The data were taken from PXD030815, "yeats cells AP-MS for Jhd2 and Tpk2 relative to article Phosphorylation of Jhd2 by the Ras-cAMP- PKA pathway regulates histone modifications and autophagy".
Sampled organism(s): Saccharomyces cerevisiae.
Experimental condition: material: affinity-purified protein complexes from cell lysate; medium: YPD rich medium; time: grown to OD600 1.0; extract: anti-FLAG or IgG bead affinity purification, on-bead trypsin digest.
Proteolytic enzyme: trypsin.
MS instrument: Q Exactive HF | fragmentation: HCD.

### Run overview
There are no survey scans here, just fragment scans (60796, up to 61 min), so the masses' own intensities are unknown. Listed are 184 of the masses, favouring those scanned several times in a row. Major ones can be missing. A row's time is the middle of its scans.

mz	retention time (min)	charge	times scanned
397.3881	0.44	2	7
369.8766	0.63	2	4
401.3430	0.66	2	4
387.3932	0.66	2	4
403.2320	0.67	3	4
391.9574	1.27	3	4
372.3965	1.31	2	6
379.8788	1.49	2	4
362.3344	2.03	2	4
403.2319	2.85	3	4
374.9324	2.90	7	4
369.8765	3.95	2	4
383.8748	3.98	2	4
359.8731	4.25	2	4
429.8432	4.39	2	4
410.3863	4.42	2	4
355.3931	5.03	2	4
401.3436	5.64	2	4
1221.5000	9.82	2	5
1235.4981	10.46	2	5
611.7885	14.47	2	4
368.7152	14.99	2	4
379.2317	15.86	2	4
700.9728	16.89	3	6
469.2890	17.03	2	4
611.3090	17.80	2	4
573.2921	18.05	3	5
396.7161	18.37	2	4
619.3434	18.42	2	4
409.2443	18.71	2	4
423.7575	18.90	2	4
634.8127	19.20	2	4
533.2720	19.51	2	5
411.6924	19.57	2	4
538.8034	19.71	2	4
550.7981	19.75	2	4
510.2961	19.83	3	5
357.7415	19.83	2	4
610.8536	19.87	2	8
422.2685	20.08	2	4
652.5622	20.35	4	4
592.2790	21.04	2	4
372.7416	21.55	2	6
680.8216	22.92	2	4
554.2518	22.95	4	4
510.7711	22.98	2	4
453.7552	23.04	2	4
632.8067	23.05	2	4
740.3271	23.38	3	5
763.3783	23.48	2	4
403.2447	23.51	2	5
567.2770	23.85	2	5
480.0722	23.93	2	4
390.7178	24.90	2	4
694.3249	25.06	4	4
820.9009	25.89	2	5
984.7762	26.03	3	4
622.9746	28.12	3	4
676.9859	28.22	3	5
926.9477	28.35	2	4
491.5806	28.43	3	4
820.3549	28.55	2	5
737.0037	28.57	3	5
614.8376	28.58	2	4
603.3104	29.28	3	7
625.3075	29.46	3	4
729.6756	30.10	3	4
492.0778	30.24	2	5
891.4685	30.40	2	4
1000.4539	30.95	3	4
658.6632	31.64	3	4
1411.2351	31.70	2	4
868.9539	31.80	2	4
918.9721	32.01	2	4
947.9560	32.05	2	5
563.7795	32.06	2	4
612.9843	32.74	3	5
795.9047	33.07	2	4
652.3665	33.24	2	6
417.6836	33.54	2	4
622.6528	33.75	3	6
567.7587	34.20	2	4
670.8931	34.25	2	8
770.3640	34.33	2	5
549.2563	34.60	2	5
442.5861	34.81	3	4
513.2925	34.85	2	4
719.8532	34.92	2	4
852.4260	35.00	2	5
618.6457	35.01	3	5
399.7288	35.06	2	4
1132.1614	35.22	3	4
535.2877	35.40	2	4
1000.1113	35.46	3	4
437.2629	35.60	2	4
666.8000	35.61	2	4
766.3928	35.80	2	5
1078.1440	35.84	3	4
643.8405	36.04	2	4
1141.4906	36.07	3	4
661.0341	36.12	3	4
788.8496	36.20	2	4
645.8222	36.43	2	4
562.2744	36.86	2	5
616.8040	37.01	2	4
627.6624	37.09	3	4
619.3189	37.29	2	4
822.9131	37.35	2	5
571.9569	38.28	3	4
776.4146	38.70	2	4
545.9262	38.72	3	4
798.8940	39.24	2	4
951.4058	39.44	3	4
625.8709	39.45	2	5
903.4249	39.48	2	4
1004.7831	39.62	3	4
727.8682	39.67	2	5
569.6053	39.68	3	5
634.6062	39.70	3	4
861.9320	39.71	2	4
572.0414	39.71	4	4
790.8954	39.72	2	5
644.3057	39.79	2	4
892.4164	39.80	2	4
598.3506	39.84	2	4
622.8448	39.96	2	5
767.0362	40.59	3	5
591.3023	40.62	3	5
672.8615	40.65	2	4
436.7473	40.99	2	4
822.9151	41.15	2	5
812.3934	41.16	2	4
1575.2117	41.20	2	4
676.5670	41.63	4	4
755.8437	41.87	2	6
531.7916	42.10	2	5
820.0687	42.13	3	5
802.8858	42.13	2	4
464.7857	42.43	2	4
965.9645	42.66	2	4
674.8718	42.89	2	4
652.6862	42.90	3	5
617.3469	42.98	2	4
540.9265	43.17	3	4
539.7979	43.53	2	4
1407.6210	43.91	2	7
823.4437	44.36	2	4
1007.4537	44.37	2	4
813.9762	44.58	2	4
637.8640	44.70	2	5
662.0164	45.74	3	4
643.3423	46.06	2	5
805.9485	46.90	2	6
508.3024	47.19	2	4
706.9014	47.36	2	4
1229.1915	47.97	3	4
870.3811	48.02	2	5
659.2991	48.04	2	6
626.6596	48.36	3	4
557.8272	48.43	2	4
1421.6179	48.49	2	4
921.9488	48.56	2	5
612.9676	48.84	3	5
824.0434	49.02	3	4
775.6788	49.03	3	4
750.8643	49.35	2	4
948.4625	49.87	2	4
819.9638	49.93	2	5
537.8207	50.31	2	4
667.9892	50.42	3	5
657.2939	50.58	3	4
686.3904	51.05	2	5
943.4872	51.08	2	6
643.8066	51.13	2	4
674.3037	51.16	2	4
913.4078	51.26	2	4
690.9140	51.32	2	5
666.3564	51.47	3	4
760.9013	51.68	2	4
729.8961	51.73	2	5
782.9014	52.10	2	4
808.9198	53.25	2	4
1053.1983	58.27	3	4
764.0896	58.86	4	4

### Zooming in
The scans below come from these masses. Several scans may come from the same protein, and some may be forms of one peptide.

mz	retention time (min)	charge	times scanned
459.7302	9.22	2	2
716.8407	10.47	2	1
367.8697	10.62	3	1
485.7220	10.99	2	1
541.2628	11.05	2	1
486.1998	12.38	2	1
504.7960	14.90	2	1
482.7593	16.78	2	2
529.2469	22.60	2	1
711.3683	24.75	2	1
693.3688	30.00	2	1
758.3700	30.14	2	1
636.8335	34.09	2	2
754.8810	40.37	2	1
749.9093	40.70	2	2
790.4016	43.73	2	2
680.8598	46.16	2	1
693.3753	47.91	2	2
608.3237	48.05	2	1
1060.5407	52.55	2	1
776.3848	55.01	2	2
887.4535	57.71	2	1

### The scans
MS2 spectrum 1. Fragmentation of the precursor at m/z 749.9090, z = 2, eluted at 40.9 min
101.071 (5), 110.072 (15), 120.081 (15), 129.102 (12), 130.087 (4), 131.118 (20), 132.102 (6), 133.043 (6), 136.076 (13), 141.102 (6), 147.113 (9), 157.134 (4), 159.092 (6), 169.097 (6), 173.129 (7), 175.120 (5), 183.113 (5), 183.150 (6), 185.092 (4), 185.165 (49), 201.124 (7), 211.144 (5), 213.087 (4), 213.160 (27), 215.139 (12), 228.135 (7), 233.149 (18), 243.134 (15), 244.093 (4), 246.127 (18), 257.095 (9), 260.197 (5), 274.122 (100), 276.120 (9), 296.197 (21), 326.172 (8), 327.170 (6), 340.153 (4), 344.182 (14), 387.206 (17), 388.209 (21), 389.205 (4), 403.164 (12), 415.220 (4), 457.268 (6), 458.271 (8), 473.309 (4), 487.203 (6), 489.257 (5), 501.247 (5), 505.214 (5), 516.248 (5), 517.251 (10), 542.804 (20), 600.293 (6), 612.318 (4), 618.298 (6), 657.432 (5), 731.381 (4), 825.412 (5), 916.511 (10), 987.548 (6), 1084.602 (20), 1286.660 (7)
Possible peptides:
1. LVSDPAGSDALNVLK: 0.99
Explained peaks: a2 (185.17) | b2 (213.16) | y11^2+ (542.80) | y11 (1084.60) | y1-H2O (129.10) | y9 (916.51) | y1 (147.11) | y13 (1286.66) | y10 (987.55) | y2 (260.20) | y6 (657.43) | y4 (473.31) | y1-NH3 (130.09) | b4 (415.22)

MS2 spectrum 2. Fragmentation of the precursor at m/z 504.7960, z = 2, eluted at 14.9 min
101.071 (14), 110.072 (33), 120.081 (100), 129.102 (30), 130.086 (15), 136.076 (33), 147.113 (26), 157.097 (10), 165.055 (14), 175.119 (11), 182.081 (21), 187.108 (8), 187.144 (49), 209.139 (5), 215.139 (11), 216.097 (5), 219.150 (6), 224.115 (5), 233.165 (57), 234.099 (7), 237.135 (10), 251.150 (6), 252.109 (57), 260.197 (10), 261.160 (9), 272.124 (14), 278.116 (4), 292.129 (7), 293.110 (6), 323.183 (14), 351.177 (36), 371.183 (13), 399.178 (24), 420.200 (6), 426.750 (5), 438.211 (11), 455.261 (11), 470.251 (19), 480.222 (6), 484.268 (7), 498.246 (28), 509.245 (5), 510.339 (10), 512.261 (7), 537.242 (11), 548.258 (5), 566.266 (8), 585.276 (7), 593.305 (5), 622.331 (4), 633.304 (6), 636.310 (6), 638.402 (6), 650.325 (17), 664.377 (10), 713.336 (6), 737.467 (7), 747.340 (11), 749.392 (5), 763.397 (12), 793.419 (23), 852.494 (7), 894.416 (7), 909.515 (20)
Possible peptides:
1. VGDVQHIIK: 0.99
Explained peaks: Imm-H (110.07) | a2 (129.10) | y1 (147.11) | y8 (909.52) | y1-NH3 (130.09) | Imm-Q (101.07) | b3 (272.12) | y8^2+ (455.26) | y2 (260.20) | b2 (157.10) | y4 (510.34) | y6 (737.47) | y7 (852.49) | b6 (636.31) | y5 (638.40) | int(DVQH) (480.22) | y7^2+ (426.75) | b7 (749.39)

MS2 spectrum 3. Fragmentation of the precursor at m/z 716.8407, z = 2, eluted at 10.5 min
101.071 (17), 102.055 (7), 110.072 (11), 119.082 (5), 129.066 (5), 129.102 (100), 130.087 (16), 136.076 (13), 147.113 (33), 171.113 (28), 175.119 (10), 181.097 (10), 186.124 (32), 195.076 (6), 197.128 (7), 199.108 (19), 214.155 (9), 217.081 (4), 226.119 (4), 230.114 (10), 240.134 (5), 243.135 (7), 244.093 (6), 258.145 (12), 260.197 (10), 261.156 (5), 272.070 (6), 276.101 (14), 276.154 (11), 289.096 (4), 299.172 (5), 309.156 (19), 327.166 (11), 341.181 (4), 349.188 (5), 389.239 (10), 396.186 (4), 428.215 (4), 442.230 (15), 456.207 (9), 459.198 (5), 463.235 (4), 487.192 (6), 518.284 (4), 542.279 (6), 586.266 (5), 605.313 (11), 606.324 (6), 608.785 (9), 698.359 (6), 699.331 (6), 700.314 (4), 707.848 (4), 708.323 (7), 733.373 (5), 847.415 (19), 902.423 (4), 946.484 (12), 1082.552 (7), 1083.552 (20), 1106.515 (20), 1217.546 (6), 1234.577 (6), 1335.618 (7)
Possible peptides:
1. PTQC[+57.0215]VNQSELEK: 0.99
Explained peaks: y1-H2O (129.10) | y1 (147.11) | a2 (171.11) | y9 (1106.52) | b2 (199.11) | y7 (847.42) | b3-H2O (309.16) | Imm-Q (101.07) | y1-NH3 (130.09) | y2-H2O (258.15) | y8 (946.48) | y5 (605.31) | y2 (276.15) | b3 (327.17) | y3 (389.24) | int(TQ) (230.11) | b2-H2O (181.10) | y10-H2O^2+ (608.79) | int(EL) (243.14) | p-NH3^2+ (708.32) | Imm-E (102.06) | y11 (1335.62) | b4 (487.19) | y10-NH3 (1217.55) | y10 (1234.58) | y6 (733.37) | b5 (586.27) | a3 (299.17) | y4 (518.28) | int(SE) (217.08) | b6 (700.31) | int(QC[+57.0215]) (289.10)

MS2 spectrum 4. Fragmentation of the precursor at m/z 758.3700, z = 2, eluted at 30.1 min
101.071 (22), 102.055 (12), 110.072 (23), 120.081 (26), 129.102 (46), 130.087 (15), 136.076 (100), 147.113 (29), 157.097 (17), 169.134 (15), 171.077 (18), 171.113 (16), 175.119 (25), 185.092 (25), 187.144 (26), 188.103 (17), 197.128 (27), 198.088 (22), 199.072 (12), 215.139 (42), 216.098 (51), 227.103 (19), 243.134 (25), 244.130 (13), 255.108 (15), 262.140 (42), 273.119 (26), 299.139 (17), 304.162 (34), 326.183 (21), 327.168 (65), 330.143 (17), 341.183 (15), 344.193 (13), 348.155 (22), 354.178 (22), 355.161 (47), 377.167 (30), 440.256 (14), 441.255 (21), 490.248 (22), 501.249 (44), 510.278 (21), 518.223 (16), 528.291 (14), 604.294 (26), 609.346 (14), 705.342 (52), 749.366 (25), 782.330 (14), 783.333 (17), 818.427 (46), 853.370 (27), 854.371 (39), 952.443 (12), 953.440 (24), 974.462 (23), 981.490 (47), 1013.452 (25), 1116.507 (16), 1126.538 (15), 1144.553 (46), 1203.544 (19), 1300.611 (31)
Possible peptides:
1. QSGVYYLTNIDDK: 0.99
Explained peaks: Imm-Y (136.08) | y6 (705.34) | b2 (216.10) | b4-NH3 (355.16) | y8 (981.49) | y1-H2O (129.10) | y9 (1144.55) | y7 (818.43) | int(LT) (215.14) | y2 (262.14) | y3 (377.17) | y1 (147.11) | int(LT-H2O) (197.13) | y5 (604.29) | b3 (273.12) | int(LT-CO) (187.14) | p-H2O^2+ (749.37) | a1 (101.07) | b4-H2O (354.18) | b2-H2O (198.09) | y4 (490.25) | int(GV) (157.10) | a2 (188.10) | b5-NH3 (518.22) | b3-H2O (255.11) | y1-NH3 (130.09) | y9-H2O (1126.54) | y2-H2O (244.13) | b2-NH3 (199.07)

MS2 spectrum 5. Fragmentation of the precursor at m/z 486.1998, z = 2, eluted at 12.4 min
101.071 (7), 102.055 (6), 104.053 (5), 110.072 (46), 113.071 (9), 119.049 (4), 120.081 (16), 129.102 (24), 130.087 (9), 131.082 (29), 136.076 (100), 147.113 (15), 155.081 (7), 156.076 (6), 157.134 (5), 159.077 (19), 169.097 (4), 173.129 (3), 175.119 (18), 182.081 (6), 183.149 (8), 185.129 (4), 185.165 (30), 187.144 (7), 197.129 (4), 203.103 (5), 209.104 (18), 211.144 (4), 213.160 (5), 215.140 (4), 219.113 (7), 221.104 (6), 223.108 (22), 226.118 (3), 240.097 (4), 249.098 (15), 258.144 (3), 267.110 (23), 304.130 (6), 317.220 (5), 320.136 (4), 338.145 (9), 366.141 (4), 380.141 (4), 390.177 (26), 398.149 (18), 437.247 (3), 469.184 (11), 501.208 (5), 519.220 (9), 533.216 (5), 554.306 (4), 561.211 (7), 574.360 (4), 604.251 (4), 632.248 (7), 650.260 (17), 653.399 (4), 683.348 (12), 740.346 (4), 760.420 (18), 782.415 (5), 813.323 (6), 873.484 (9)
Possible peptides:
1. ASYMEHAY: 0.99
Explained peaks: Imm-Y (136.08) | Imm-H (110.07) | a2 (131.08) | y3 (390.18) | b2 (159.08) | int(MEH) (398.15) | y5 (650.26) | int(MEHA) (469.18) | int(EHA) (338.15) | y4 (519.22) | y5-H2O (632.25) | int(YMEH) (561.21) | Imm-E (102.06) | y1 (182.08) | y6 (813.32) | b3-H2O (304.13) | y4-H2O (501.21) | Imm-M (104.05) | int(EHA-H2O) (320.14) | int(MEH-H2O) (380.14)

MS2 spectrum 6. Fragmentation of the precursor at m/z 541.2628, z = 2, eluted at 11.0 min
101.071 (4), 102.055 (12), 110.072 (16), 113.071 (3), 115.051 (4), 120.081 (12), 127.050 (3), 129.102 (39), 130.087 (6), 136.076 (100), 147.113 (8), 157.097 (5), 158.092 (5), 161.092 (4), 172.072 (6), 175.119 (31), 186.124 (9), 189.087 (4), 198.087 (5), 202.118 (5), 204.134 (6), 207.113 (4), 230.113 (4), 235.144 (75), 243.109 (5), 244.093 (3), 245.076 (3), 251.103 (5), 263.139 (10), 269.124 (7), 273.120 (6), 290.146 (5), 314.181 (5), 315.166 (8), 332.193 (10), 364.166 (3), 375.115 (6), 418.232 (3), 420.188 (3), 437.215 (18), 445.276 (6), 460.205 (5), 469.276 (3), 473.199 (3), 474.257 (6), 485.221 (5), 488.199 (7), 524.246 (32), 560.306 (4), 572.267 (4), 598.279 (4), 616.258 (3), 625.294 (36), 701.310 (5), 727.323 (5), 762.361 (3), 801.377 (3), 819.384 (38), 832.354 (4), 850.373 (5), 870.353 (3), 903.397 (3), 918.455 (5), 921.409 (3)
Possible peptides:
1. YVGSDDLQGK: 0.99
Explained peaks: Imm-Y (136.08) | a2 (235.14) | y1-H2O (129.10) | y8 (819.38) | y3 (332.19) | b2 (263.14) | y2-H2O (186.12) | y3-NH3 (315.17) | y1 (147.11) | y4 (445.28) | y2 (204.13) | int(GSDD) (375.12) | y1-NH3 (130.09) | y3-H2O (314.18) | y9 (918.46) | int(VG) (157.10) | y5 (560.31) | Imm-Q (101.07) | y7 (762.36) | y8-H2O (801.38)

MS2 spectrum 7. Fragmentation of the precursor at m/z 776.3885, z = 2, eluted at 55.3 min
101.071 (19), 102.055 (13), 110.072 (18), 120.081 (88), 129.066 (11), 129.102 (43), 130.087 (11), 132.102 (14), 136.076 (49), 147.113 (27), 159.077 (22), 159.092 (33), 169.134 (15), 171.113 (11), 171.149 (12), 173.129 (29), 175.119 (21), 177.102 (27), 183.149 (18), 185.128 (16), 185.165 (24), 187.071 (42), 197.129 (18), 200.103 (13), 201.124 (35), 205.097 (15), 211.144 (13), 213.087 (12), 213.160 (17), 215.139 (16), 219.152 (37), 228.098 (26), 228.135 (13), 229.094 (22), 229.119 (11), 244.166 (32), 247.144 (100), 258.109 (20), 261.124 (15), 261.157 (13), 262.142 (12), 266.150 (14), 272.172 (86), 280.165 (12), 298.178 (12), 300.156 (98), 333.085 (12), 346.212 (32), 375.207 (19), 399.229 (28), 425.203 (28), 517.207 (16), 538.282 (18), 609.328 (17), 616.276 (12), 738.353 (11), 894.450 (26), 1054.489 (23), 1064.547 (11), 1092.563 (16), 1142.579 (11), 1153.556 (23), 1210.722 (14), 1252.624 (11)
Possible peptides:
1. DAIVVC[+57.0215]GDIAIYDK: 0.99
Explained peaks: b3 (300.16) | Imm-Y (136.08) | y1-H2O (129.10) | b2 (187.07) | y3 (425.20) | b4 (399.23) | y1 (147.11) | y8 (894.45) | y10 (1153.56) | y9 (1054.49) | a2 (159.08) | y4 (538.28) | y5 (609.33) | y2 (262.14) | int(C[+57.0215]GD) (333.09) | y1-NH3 (130.09) | y11 (1252.62)

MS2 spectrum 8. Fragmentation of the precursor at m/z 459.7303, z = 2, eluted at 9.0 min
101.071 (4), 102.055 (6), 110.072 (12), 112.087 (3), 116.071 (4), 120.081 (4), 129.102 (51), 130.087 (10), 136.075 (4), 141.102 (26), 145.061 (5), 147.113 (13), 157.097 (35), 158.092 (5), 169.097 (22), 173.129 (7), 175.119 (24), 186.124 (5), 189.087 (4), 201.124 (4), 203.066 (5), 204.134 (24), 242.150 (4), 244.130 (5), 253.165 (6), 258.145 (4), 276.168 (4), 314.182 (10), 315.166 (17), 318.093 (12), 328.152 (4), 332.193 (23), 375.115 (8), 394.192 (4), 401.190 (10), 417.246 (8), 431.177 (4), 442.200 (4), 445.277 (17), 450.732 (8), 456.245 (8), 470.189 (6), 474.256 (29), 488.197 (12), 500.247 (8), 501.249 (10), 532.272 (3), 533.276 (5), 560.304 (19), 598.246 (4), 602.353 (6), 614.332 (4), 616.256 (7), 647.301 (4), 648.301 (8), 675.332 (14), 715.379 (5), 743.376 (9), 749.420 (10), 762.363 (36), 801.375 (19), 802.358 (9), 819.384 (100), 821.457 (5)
Compared with scan 6, the neutral mass is about 163.06 Da lighter. The peaks in common include scan 6's y1, y2, y3, y4, y5, y7 and y8.
Possible peptides:
1. VGSDDLQGK: 0.99
Explained peaks: y8 (819.38) | a2 (129.10) | y7 (762.36) | b2 (157.10) | y2 (204.13) | y3 (332.19) | y5 (560.30) | y8-H2O (801.38) | y4 (445.28) | y3-NH3 (315.17) | y6 (675.33) | y1 (147.11) | int(SDD) (318.09) | y1-NH3 (130.09) | y3-H2O (314.18) | y8-H2O^2+ (401.19) | y8-NH3 (802.36) | int(GSDD) (375.12) | int(GS) (145.06) | y2-H2O (186.12) | int(SD) (203.07) | b3 (244.13) | Imm-Q (101.07) | int(SDDL) (431.18) | int(LQ) (242.15)

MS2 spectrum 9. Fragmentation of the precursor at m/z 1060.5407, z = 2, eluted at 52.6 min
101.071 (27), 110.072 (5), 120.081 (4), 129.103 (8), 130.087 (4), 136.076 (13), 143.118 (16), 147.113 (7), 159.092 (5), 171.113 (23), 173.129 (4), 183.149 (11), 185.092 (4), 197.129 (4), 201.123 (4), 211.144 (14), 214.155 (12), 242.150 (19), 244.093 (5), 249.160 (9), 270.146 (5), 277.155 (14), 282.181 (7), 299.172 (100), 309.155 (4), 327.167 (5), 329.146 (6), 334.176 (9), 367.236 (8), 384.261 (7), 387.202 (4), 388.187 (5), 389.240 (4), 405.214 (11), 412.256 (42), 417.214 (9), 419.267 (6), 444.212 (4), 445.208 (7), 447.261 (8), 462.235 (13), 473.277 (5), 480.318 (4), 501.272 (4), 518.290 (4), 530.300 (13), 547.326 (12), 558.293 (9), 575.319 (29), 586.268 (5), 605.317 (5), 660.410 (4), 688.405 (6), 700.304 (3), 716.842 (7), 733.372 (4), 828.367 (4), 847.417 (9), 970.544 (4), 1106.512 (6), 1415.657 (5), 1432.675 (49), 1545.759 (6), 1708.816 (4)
Relative to scan 3, this peptide measures about 687.40 Da heavier. Shared peaks include that scan's y1, y3, y5, y6, y7 and y9.
Possible peptides:
1. GIQIYIPTQC[+57.0215]VNQSELEK: 0.99
Explained peaks: b3 (299.17) | y12 (1432.68) | b4 (412.26) | b5 (575.32) | Imm-Q (101.07) | b2 (171.11) | int(IQ) (242.15) | a2 (143.12) | int(IY) (277.16) | int(IP) (211.14) | Imm-Y (136.08) | a5 (547.33) | int(IQ-CO) (214.16) | int(QIY) (405.21) | int(IP-CO) (183.15) | y7 (847.42) | b5-NH3 (558.29) | int(IY-CO) (249.16) | y1-H2O (129.10) | y1 (147.11) | y12^2+ (716.84) | a4 (384.26) | b6 (688.41) | y13 (1545.76) | y9 (1106.51) | int(PTQ) (327.17) | y5 (605.32) | int(PTQC[+57.0215]V) (586.27) | y12-NH3 (1415.66) | y1-NH3 (130.09) | int(PTQ-H2O) (309.16) | y3 (389.24) | a6 (660.41) | y6 (733.37) | y14 (1708.82) | int(PTQC[+57.0215]VN) (700.30)

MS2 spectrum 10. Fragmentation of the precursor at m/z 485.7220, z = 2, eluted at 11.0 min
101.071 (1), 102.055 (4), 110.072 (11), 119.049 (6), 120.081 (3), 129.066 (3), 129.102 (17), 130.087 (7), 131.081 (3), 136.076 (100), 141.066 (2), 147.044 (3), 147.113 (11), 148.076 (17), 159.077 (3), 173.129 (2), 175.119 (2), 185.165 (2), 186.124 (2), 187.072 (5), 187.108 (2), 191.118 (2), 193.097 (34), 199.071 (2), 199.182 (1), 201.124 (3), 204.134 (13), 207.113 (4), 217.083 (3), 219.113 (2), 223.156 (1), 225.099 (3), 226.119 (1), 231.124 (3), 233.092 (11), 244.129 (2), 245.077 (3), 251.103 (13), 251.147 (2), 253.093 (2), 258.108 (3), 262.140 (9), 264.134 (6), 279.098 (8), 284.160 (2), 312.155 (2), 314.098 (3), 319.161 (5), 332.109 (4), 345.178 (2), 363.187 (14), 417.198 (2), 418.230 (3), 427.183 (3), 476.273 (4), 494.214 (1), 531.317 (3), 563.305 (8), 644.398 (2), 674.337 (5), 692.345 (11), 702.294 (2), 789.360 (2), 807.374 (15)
Possible peptides:
1. YDESLTDK: 0.99
Explained peaks: Imm-Y (136.08) | y1-H2O (129.10) | y7 (807.37) | y3 (363.19) | a2 (251.10) | y1 (147.11) | y6 (692.35) | y2 (262.14) | y5 (563.31) | b2 (279.10) | y1-NH3 (130.09) | y6-H2O (674.34) | int(DES) (332.11) | Imm-E (102.06) | y4 (476.27) | int(SL) (201.12) | int(DE) (245.08) | int(DES-H2O) (314.10) | int(ES) (217.08) | int(SL-CO) (173.13) | y7-H2O (789.36) | int(SLTD) (417.20) | y3-H2O (345.18) | int(ES-H2O) (199.07) | y2-H2O (244.13)

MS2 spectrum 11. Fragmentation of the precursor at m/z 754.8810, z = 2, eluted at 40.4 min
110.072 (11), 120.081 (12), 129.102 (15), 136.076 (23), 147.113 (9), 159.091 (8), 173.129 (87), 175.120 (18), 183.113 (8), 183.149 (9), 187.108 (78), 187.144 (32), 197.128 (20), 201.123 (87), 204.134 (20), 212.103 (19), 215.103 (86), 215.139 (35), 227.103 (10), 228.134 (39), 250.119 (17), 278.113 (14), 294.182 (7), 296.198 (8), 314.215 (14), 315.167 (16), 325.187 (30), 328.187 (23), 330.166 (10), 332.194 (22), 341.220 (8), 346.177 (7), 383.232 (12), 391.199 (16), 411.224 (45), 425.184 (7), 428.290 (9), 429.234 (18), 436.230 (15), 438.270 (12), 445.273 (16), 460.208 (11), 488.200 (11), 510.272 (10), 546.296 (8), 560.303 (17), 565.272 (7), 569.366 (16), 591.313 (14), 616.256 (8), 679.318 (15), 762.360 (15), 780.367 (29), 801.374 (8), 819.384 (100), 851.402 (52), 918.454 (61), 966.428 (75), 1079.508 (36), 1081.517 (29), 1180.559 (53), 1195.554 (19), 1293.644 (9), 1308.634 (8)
Against scan 6, this peptide measures about 427.24 Da heavier. The peaks in common include that scan's y1, y2, y3, y4, y5, y7, y8 and y9.
Possible peptides:
1. SLLNYVGSDDLQGK: 0.99
Explained peaks: y8 (819.38) | b2 (201.12) | a2 (173.13) | y2-NH3 (187.11) | y9 (918.45) | b4-NH3 (411.22) | int(LN) (228.13) | y10 (1081.52) | Imm-Y (136.08) | y3 (332.19) | y2 (204.13) | y11 (1195.55) | int(NY-CO) (250.12) | y5 (560.30) | y4 (445.27) | y3-NH3 (315.17) | int(LNY) (391.20) | y1-H2O (129.10) | y7 (762.36) | b5 (591.31) | int(NY) (278.11) | y1 (147.11) | y12 (1308.63) | b3-H2O (296.20) | b2-H2O (183.11) | y8-H2O (801.37) | int(LLN) (341.22)

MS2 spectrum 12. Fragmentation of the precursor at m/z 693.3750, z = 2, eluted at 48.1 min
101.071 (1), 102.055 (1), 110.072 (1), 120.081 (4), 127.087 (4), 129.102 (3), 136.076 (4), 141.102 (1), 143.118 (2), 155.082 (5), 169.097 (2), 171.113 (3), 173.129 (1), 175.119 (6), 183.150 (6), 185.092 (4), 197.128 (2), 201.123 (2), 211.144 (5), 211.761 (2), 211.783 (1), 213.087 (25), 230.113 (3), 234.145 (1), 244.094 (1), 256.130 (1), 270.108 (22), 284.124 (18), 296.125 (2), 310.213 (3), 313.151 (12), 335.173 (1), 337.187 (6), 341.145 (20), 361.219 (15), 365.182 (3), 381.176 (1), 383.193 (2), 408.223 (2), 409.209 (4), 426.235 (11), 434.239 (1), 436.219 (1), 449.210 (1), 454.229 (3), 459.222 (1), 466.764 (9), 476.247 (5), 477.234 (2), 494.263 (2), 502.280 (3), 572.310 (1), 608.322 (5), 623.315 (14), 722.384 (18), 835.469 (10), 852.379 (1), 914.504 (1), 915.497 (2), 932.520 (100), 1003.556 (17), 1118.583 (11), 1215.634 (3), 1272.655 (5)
Possible peptides:
1. IGPDAPIVFDSVR: 0.99
Explained peaks: y8 (932.52) | int(PD) (213.09) | int(GPD) (270.11) | int(GPDA) (341.15) | y6 (722.38) | int(PDA) (284.12) | y9 (1003.56) | y3 (361.22) | y5 (623.32) | a5 (426.24) | y10 (1118.58) | y7 (835.47) | y8^2+ (466.76) | y1 (175.12) | int(PI-CO) (183.15) | y12 (1272.66) | int(PI) (211.14) | int(GP) (155.08) | y4 (476.25) | y11^2+ (608.32) | Imm-F (120.08) | int(PD-CO) (185.09) | int(GP-CO) (127.09) | b5 (454.23) | y11 (1215.63) | int(PIV) (310.21) | b4-H2O (365.18) | b2 (171.11) | y9^2+ (502.28) | b4 (383.19) | int(AP) (169.10) | y8-NH3 (915.50) | a2 (143.12) | int(PDAPI) (494.26) | y8-H2O (914.50) | int(AP-CO) (141.10) | b5-H2O (436.22) | y4-NH3 (459.22) | int(PIVFD) (572.31) | int(PDAP) (381.18)

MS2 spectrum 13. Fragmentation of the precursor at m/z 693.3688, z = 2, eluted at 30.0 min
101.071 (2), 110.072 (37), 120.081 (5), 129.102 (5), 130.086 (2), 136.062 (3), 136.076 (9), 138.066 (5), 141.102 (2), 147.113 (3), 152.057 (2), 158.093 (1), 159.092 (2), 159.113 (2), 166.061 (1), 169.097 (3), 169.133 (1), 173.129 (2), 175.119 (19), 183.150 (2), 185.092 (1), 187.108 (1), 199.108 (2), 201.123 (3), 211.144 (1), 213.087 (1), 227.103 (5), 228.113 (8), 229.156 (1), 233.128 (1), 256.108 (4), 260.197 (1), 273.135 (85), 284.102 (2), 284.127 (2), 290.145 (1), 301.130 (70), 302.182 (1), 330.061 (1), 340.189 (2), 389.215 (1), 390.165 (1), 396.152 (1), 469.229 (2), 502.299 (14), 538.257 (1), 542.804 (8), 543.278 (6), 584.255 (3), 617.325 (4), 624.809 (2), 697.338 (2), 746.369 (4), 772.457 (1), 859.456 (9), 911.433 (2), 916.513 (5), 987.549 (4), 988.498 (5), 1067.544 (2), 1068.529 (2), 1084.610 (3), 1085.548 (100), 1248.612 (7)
Compared with scan 1, this peptide measures about 113.08 Da lighter. Shared peaks include that scan's y1, y2, y9, y10, y11 and y11^2+.
Possible peptides:
1. VSDPAGSDALNVLK: 0.90
Explained peaks: y11^2+ (542.80) | y1-H2O (129.10) | y9 (916.51) | y10 (987.55) | y11 (1084.61) | y1 (147.11) | b2-H2O (169.10) | y1-NH3 (130.09) | a2 (159.11) | b3-H2O (284.13) | y2 (260.20) | y7 (772.46) | b2 (187.11)

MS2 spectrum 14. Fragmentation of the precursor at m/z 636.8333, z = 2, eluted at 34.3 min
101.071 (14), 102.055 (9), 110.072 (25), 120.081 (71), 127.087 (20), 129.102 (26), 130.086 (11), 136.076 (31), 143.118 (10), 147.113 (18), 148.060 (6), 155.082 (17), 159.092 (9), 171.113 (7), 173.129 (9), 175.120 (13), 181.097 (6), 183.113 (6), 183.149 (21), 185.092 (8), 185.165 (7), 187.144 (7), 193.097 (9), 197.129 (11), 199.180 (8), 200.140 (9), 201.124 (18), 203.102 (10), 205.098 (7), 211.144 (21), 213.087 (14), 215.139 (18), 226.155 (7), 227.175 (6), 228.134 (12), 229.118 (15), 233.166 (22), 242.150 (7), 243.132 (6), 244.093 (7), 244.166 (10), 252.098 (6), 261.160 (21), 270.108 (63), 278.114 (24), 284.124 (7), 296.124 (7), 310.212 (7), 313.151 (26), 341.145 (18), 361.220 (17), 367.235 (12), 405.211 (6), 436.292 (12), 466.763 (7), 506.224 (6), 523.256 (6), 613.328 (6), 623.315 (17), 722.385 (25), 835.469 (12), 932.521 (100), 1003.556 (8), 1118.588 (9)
Against scan 12, the neutral mass is about 113.08 Da lighter. The peaks in common include scan 12's y3, y5, y6, y7, y8, y8^2+, y9 and y10. Shifted by that mass: that scan's b4 to 270.11 (b3 here), b5 to 341.15 (b4 here).
Possible peptides:
1. GPDAPIVFDSVR: 0.99
Explained peaks: y8 (932.52) | Imm-F (120.08) | b3 (270.11) | a4 (313.15) | y6 (722.39) | int(PI-CO) (183.15) | int(PI) (211.14) | a2 (127.09) | b4 (341.15) | y3 (361.22) | y5 (623.32) | b2 (155.08) | int(PD) (213.09) | y1 (175.12) | y7 (835.47) | y10 (1118.59) | y9 (1003.56) | int(PD-CO) (185.09) | int(PDA) (284.12) | y8^2+ (466.76) | int(PIV) (310.21) | b3-H2O (252.10)

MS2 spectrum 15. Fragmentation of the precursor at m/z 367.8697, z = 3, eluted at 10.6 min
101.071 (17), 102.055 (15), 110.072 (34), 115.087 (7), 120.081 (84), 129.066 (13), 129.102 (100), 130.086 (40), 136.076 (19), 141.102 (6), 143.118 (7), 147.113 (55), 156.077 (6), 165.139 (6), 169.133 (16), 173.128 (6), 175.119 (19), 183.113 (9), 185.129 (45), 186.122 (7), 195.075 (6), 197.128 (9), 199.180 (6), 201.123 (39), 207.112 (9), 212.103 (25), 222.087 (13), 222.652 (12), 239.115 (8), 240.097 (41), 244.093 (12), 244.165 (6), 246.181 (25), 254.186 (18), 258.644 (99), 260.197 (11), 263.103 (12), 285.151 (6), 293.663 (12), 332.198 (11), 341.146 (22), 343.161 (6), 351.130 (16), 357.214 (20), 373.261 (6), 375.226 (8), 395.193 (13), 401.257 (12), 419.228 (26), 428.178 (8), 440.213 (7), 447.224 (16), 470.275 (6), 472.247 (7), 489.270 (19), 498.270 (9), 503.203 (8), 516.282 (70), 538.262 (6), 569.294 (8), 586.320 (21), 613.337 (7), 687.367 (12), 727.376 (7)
Possible peptides:
1. [+57.0215]-LNNITNEVK: 0.70
Explained peaks: y1-H2O (129.10) | y1 (147.11) | y1-NH3 (130.09) | y2 (246.18) | y3-H2O (357.21) | y4 (489.27) | Imm-E (102.06) | y3 (375.23) | b6 (727.38) | y4-NH3 (472.25) | a1 (143.12) | b5 (613.34) | b2 (285.15)

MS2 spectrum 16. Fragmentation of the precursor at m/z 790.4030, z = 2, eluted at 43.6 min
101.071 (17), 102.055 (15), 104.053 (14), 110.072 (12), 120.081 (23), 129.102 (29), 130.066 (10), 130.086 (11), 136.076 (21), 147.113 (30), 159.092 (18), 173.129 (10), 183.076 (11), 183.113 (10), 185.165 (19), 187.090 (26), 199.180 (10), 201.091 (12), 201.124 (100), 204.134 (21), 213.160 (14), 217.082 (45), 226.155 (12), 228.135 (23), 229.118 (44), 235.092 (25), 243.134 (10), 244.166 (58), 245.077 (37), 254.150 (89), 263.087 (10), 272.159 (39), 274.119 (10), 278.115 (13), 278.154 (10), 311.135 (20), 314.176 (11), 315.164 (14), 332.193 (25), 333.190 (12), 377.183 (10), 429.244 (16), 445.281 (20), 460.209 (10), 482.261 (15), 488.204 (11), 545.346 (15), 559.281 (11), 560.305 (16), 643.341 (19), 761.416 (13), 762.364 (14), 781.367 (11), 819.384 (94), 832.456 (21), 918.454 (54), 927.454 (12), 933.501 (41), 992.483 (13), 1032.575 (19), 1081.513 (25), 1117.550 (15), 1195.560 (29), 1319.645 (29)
Against scan 11, this peptide measures about 71.04 Da heavier. Shared peaks include that scan's y3, y4, y5, y7, y8, y9, y10 and y11. Shifted by that mass: scan 11's b2 to 272.16 (b3 here).
Possible peptides:
1. ASLLNYVGSDDLQGK: 0.99
Explained peaks: y8 (819.38) | b3-H2O (254.15) | a3 (244.17) | y9 (918.45) | b3 (272.16) | y1 (147.11) | y1-H2O (129.10) | y11 (1195.56) | y10 (1081.51) | y3 (332.19) | Imm-Y (136.08) | y2 (204.13) | y4 (445.28) | Imm-Q (101.07) | y5 (560.31) | b5-NH3 (482.26) | y3-NH3 (315.16) | y7 (762.36) | b7 (761.42) | y1-NH3 (130.09) | int(NYV) (377.18)

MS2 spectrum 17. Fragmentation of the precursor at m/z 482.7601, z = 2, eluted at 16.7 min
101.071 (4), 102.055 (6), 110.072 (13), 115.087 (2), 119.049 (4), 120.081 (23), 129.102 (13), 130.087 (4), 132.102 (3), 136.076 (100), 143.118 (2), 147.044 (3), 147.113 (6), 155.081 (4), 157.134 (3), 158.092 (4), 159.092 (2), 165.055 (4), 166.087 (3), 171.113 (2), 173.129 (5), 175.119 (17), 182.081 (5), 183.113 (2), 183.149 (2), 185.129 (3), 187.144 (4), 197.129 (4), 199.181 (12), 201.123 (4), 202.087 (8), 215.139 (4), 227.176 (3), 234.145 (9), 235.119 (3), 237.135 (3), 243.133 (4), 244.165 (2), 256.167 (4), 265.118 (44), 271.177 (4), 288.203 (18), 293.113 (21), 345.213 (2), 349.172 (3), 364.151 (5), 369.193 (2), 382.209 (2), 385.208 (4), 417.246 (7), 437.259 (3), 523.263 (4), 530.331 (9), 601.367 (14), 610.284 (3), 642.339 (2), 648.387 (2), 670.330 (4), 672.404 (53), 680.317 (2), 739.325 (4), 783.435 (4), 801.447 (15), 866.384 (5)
Possible peptides:
1. YEAAIELR: 0.99
Explained peaks: Imm-Y (136.08) | y6 (672.40) | a2 (265.12) | b2 (293.11) | y2 (288.20) | y1 (175.12) | y7 (801.45) | y5 (601.37) | y4 (530.33) | y3 (417.25) | Imm-E (102.06) | b3 (364.15) | y2-NH3 (271.18) | y1-NH3 (158.09) | int(IE-CO) (215.14) | int(IE) (243.13) | y7-H2O (783.44) | int(AAI) (256.17) | int(EAAI) (385.21) | int(AI-CO) (157.13) | int(AI) (185.13)

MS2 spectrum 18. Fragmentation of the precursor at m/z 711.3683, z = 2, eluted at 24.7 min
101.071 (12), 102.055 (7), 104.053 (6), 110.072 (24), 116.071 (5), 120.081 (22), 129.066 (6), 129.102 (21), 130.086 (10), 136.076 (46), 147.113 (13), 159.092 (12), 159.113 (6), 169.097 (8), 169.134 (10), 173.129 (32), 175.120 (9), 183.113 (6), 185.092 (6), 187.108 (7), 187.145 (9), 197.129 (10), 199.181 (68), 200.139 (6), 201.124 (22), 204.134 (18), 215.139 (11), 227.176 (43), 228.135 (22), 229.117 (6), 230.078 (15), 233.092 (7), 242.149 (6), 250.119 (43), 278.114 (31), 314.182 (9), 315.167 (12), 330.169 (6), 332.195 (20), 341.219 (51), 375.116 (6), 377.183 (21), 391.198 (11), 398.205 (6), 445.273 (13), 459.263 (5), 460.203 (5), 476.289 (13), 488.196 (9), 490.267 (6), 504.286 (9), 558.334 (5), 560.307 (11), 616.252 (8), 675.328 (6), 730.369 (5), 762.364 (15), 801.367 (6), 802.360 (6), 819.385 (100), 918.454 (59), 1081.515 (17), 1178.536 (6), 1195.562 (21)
Against scan 11, this peptide measures about 87.03 Da lighter. Recurring here: scan 11's y3, y4, y5, y7, y8, y9, y10 and y11. Shifted by that mass: that scan's b5 to 504.29 (b4 here).
Possible peptides:
1. LLNYVGSDDLQGK: 0.99
Explained peaks: y8 (819.39) | a2 (199.18) | y9 (918.45) | b3 (341.22) | Imm-Y (136.08) | int(NY-CO) (250.12) | b2 (227.18) | int(NY) (278.11) | int(DL-CO) (201.12) | int(LN) (228.14) | y1-H2O (129.10) | int(NYV) (377.18) | y11 (1195.56) | y3 (332.20) | y2 (204.13) | y10 (1081.52) | y7 (762.36) | a4 (476.29) | y1 (147.11) | y4 (445.27) | y3-NH3 (315.17) | Imm-Q (101.07) | y5 (560.31) | int(LNY) (391.20) | y1-NH3 (130.09) | b4 (504.29) | y3-H2O (314.18) | y2-NH3 (187.11) | int(GSDD) (375.12) | y11-NH3 (1178.54) | int(DL) (229.12) | y8-NH3 (802.36) | y6 (675.33) | int(LQ) (242.15) | int(LNYV) (490.27) | y8-H2O (801.37) | int(LN-CO) (200.14)

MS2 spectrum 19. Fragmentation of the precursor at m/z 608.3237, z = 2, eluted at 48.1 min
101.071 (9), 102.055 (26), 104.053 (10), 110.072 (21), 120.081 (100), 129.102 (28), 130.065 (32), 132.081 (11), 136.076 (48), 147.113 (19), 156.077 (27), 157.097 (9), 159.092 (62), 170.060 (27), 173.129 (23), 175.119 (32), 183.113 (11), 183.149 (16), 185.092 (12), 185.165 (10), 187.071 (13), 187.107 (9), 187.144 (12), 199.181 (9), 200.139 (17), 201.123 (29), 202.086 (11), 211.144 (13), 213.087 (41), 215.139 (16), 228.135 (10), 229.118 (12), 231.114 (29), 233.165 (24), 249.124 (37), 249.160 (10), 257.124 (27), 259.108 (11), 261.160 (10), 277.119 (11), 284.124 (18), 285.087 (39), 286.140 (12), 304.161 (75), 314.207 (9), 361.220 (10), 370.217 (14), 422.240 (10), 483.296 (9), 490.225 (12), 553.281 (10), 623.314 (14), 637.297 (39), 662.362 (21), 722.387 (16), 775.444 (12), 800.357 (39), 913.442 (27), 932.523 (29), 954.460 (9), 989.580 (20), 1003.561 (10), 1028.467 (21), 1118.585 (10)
Against scan 14, the neutral mass is about 57.02 Da lighter. The peaks in common include that scan's y1, y3, y5, y6, y8, y9 and y10. Shifted by that mass: that scan's b3 to 213.09 (b2 here), b4 to 284.12 (b3 here).
Possible peptides:
1. PDAPIVFDSVR: 0.99
Explained peaks: Imm-F (120.08) | b2 (213.09) | y1 (175.12) | y8 (932.52) | b3 (284.12) | y6 (722.39) | y5 (623.31) | a2 (185.09) | y10 (1118.59) | y3 (361.22) | y9 (1003.56)

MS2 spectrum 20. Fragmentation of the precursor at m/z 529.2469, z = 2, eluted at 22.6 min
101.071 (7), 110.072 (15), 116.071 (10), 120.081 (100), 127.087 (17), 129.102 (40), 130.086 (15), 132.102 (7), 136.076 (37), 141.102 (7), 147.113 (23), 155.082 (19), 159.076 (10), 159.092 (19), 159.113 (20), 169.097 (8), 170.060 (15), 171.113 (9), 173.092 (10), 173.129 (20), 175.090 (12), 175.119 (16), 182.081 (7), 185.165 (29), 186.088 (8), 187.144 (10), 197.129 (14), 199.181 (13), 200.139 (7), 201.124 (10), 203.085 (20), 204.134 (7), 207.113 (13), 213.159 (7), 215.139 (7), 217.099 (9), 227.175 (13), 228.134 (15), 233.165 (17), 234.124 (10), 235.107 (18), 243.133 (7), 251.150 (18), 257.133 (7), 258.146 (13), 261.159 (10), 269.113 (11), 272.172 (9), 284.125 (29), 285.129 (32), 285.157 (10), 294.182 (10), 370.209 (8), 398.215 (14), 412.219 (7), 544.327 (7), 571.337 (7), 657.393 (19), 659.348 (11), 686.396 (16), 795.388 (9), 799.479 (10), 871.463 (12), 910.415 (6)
Possible peptides:
1. FDDSGEIFK: 0.98
Explained peaks: Imm-F (120.08) | y1-H2O (129.10) | y1 (147.11) | a2 (235.11) | y1-NH3 (130.09) | y2 (294.18) | y7 (795.39) | y8 (910.42)

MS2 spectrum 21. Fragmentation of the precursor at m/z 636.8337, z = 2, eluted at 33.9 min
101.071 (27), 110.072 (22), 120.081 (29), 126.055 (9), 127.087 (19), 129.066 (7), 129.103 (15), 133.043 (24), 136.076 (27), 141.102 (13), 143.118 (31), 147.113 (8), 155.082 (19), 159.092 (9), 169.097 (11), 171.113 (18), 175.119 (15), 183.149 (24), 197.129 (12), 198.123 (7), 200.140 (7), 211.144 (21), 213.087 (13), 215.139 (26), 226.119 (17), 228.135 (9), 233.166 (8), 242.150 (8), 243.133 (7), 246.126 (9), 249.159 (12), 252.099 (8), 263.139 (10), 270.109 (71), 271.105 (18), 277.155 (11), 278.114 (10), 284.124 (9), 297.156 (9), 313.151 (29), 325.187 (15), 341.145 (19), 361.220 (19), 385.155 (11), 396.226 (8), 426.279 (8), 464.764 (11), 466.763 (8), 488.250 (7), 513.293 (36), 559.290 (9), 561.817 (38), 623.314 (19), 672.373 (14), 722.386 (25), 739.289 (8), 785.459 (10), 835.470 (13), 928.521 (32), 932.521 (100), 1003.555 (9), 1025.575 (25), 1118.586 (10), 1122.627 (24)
The same precursor as scan 14 and at about the same time. The peaks in common include scan 14's y3, y5, y6, y7, y8, y8^2+, y9 and y10.
Possible peptides:
1. GPDAPIVFDSVR: 0.99
Explained peaks: y8 (932.52) | b3 (270.11) | a4 (313.15) | Imm-F (120.08) | y6 (722.39) | a2 (127.09) | b4 (341.15) | b2 (155.08) | y3 (361.22) | y5 (623.31) | y1 (175.12) | y7 (835.47) | y10 (1118.59) | int(PDA) (284.12) | y9 (1003.56) | y8^2+ (466.76) | b3-H2O (252.10)

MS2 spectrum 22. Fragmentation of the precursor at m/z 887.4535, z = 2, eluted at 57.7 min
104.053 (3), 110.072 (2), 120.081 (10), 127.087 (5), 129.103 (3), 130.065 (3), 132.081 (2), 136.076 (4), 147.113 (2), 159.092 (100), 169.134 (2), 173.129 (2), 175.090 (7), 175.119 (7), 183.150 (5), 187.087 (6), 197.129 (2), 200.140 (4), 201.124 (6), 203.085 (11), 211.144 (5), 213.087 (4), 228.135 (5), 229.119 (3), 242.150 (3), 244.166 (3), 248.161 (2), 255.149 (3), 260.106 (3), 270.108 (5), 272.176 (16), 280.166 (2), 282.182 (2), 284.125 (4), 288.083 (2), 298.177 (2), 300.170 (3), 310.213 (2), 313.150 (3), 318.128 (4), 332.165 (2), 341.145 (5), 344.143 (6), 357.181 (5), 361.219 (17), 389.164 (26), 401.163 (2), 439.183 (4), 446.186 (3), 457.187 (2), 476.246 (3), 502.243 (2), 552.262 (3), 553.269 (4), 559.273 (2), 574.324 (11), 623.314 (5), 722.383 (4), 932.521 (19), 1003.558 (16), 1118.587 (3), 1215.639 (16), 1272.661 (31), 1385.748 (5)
Against scan 12, the neutral mass is about 388.16 Da heavier. Recurring here: scan 12's y4, y5, y6, y8, y9, y10, y11 and y12. Moved by the same mass: that scan's b2 to 559.27 (b5 here).
Possible peptides:
1. AMWIGPDAPIVFDSVR: 0.99
Explained peaks: Imm-W (159.09) | y12 (1272.66) | b3 (389.16) | y8 (932.52) | y3 (361.22) | y9 (1003.56) | y11 (1215.64) | int(WI-CO) (272.18) | b2 (203.09) | Imm-F (120.08) | a2 (175.09) | y1 (175.12) | int(PI) (211.14) | int(PI-CO) (183.15) | int(GPD) (270.11) | y13 (1385.75) | y5 (623.31) | int(GPDA) (341.15) | int(MW) (318.13) | int(PD) (213.09) | int(PDA) (284.13) | y6 (722.38) | int(WI) (300.17) | Imm-M (104.05) | y10 (1118.59) | y4 (476.25) | b5 (559.27) | int(PIV) (310.21) | int(API) (282.18) | b4 (502.24)

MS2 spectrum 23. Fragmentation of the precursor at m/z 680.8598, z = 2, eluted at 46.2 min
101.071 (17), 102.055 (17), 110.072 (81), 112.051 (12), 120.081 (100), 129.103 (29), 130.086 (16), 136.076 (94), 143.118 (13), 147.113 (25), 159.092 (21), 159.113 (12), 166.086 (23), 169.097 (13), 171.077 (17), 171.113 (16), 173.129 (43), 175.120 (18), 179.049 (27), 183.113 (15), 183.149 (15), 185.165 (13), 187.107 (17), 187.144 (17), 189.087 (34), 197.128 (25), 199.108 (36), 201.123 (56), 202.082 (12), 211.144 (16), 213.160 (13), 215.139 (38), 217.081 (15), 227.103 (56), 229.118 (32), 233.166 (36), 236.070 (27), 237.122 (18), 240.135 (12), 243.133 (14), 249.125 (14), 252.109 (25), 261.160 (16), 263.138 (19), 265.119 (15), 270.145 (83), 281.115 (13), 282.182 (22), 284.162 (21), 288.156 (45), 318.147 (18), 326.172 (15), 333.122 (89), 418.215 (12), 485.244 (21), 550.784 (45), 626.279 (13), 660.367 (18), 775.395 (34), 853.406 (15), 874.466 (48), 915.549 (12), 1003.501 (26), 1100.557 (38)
Possible peptides:
1. LFPEVDAELATR: 0.99
Explained peaks: Imm-F (120.08) | y8 (874.47) | y10^2+ (550.78) | y10 (1100.56) | a2 (233.17) | y7 (775.40) | y9 (1003.50) | y1 (175.12) | y6 (660.37) | Imm-E (102.06) | b2 (261.16) | int(PEV) (326.17)

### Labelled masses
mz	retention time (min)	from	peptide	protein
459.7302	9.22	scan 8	VGSDDLQGK	ERG13
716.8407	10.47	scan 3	PTQC[+57.0215]VNQSELEK	ERG13
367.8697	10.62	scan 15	[+57.0215]-LNNITNEVK (uncertain)	RKR1, if the peptide is right
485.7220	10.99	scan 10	YDESLTDK	ERG13
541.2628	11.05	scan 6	YVGSDDLQGK	ERG13
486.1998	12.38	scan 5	ASYMEHAY	ERG13
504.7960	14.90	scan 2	VGDVQHIIK	ERG13
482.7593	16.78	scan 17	YEAAIELR	ERG13
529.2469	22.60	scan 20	FDDSGEIFK	RKR1
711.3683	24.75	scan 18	LLNYVGSDDLQGK	ERG13
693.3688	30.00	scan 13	VSDPAGSDALNVLK	ERG13
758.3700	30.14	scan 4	QSGVYYLTNIDDK	ERG13
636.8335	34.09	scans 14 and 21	GPDAPIVFDSVR	ERG13
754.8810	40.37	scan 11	SLLNYVGSDDLQGK	ERG13
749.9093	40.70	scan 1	LVSDPAGSDALNVLK	ERG13
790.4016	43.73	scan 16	ASLLNYVGSDDLQGK	ERG13
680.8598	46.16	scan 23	LFPEVDAELATR	ERG13
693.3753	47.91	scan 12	IGPDAPIVFDSVR	ERG13
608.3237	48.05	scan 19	PDAPIVFDSVR	ERG13
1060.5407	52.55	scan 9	GIQIYIPTQC[+57.0215]VNQSELEK	ERG13
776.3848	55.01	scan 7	DAIVVC[+57.0215]GDIAIYDK	ERG13
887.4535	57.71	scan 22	AMWIGPDAPIVFDSVR	ERG13

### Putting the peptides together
- Scans 1, 2, 3, 4, 5, 6, 7, 8, 9, 10, 11, 12, 13, 14, 16, 17, 18, 19, 21, 22 and 23: 20 peptides of Hydroxymethylglutaryl-CoA synthase (ERG13, P54839). These scans cover residues 53-70, 182-195, 208-231, 274-288, 321-332, 334-341, 382-396, 417-425, 444-451 and 470-482 of its 491 residues.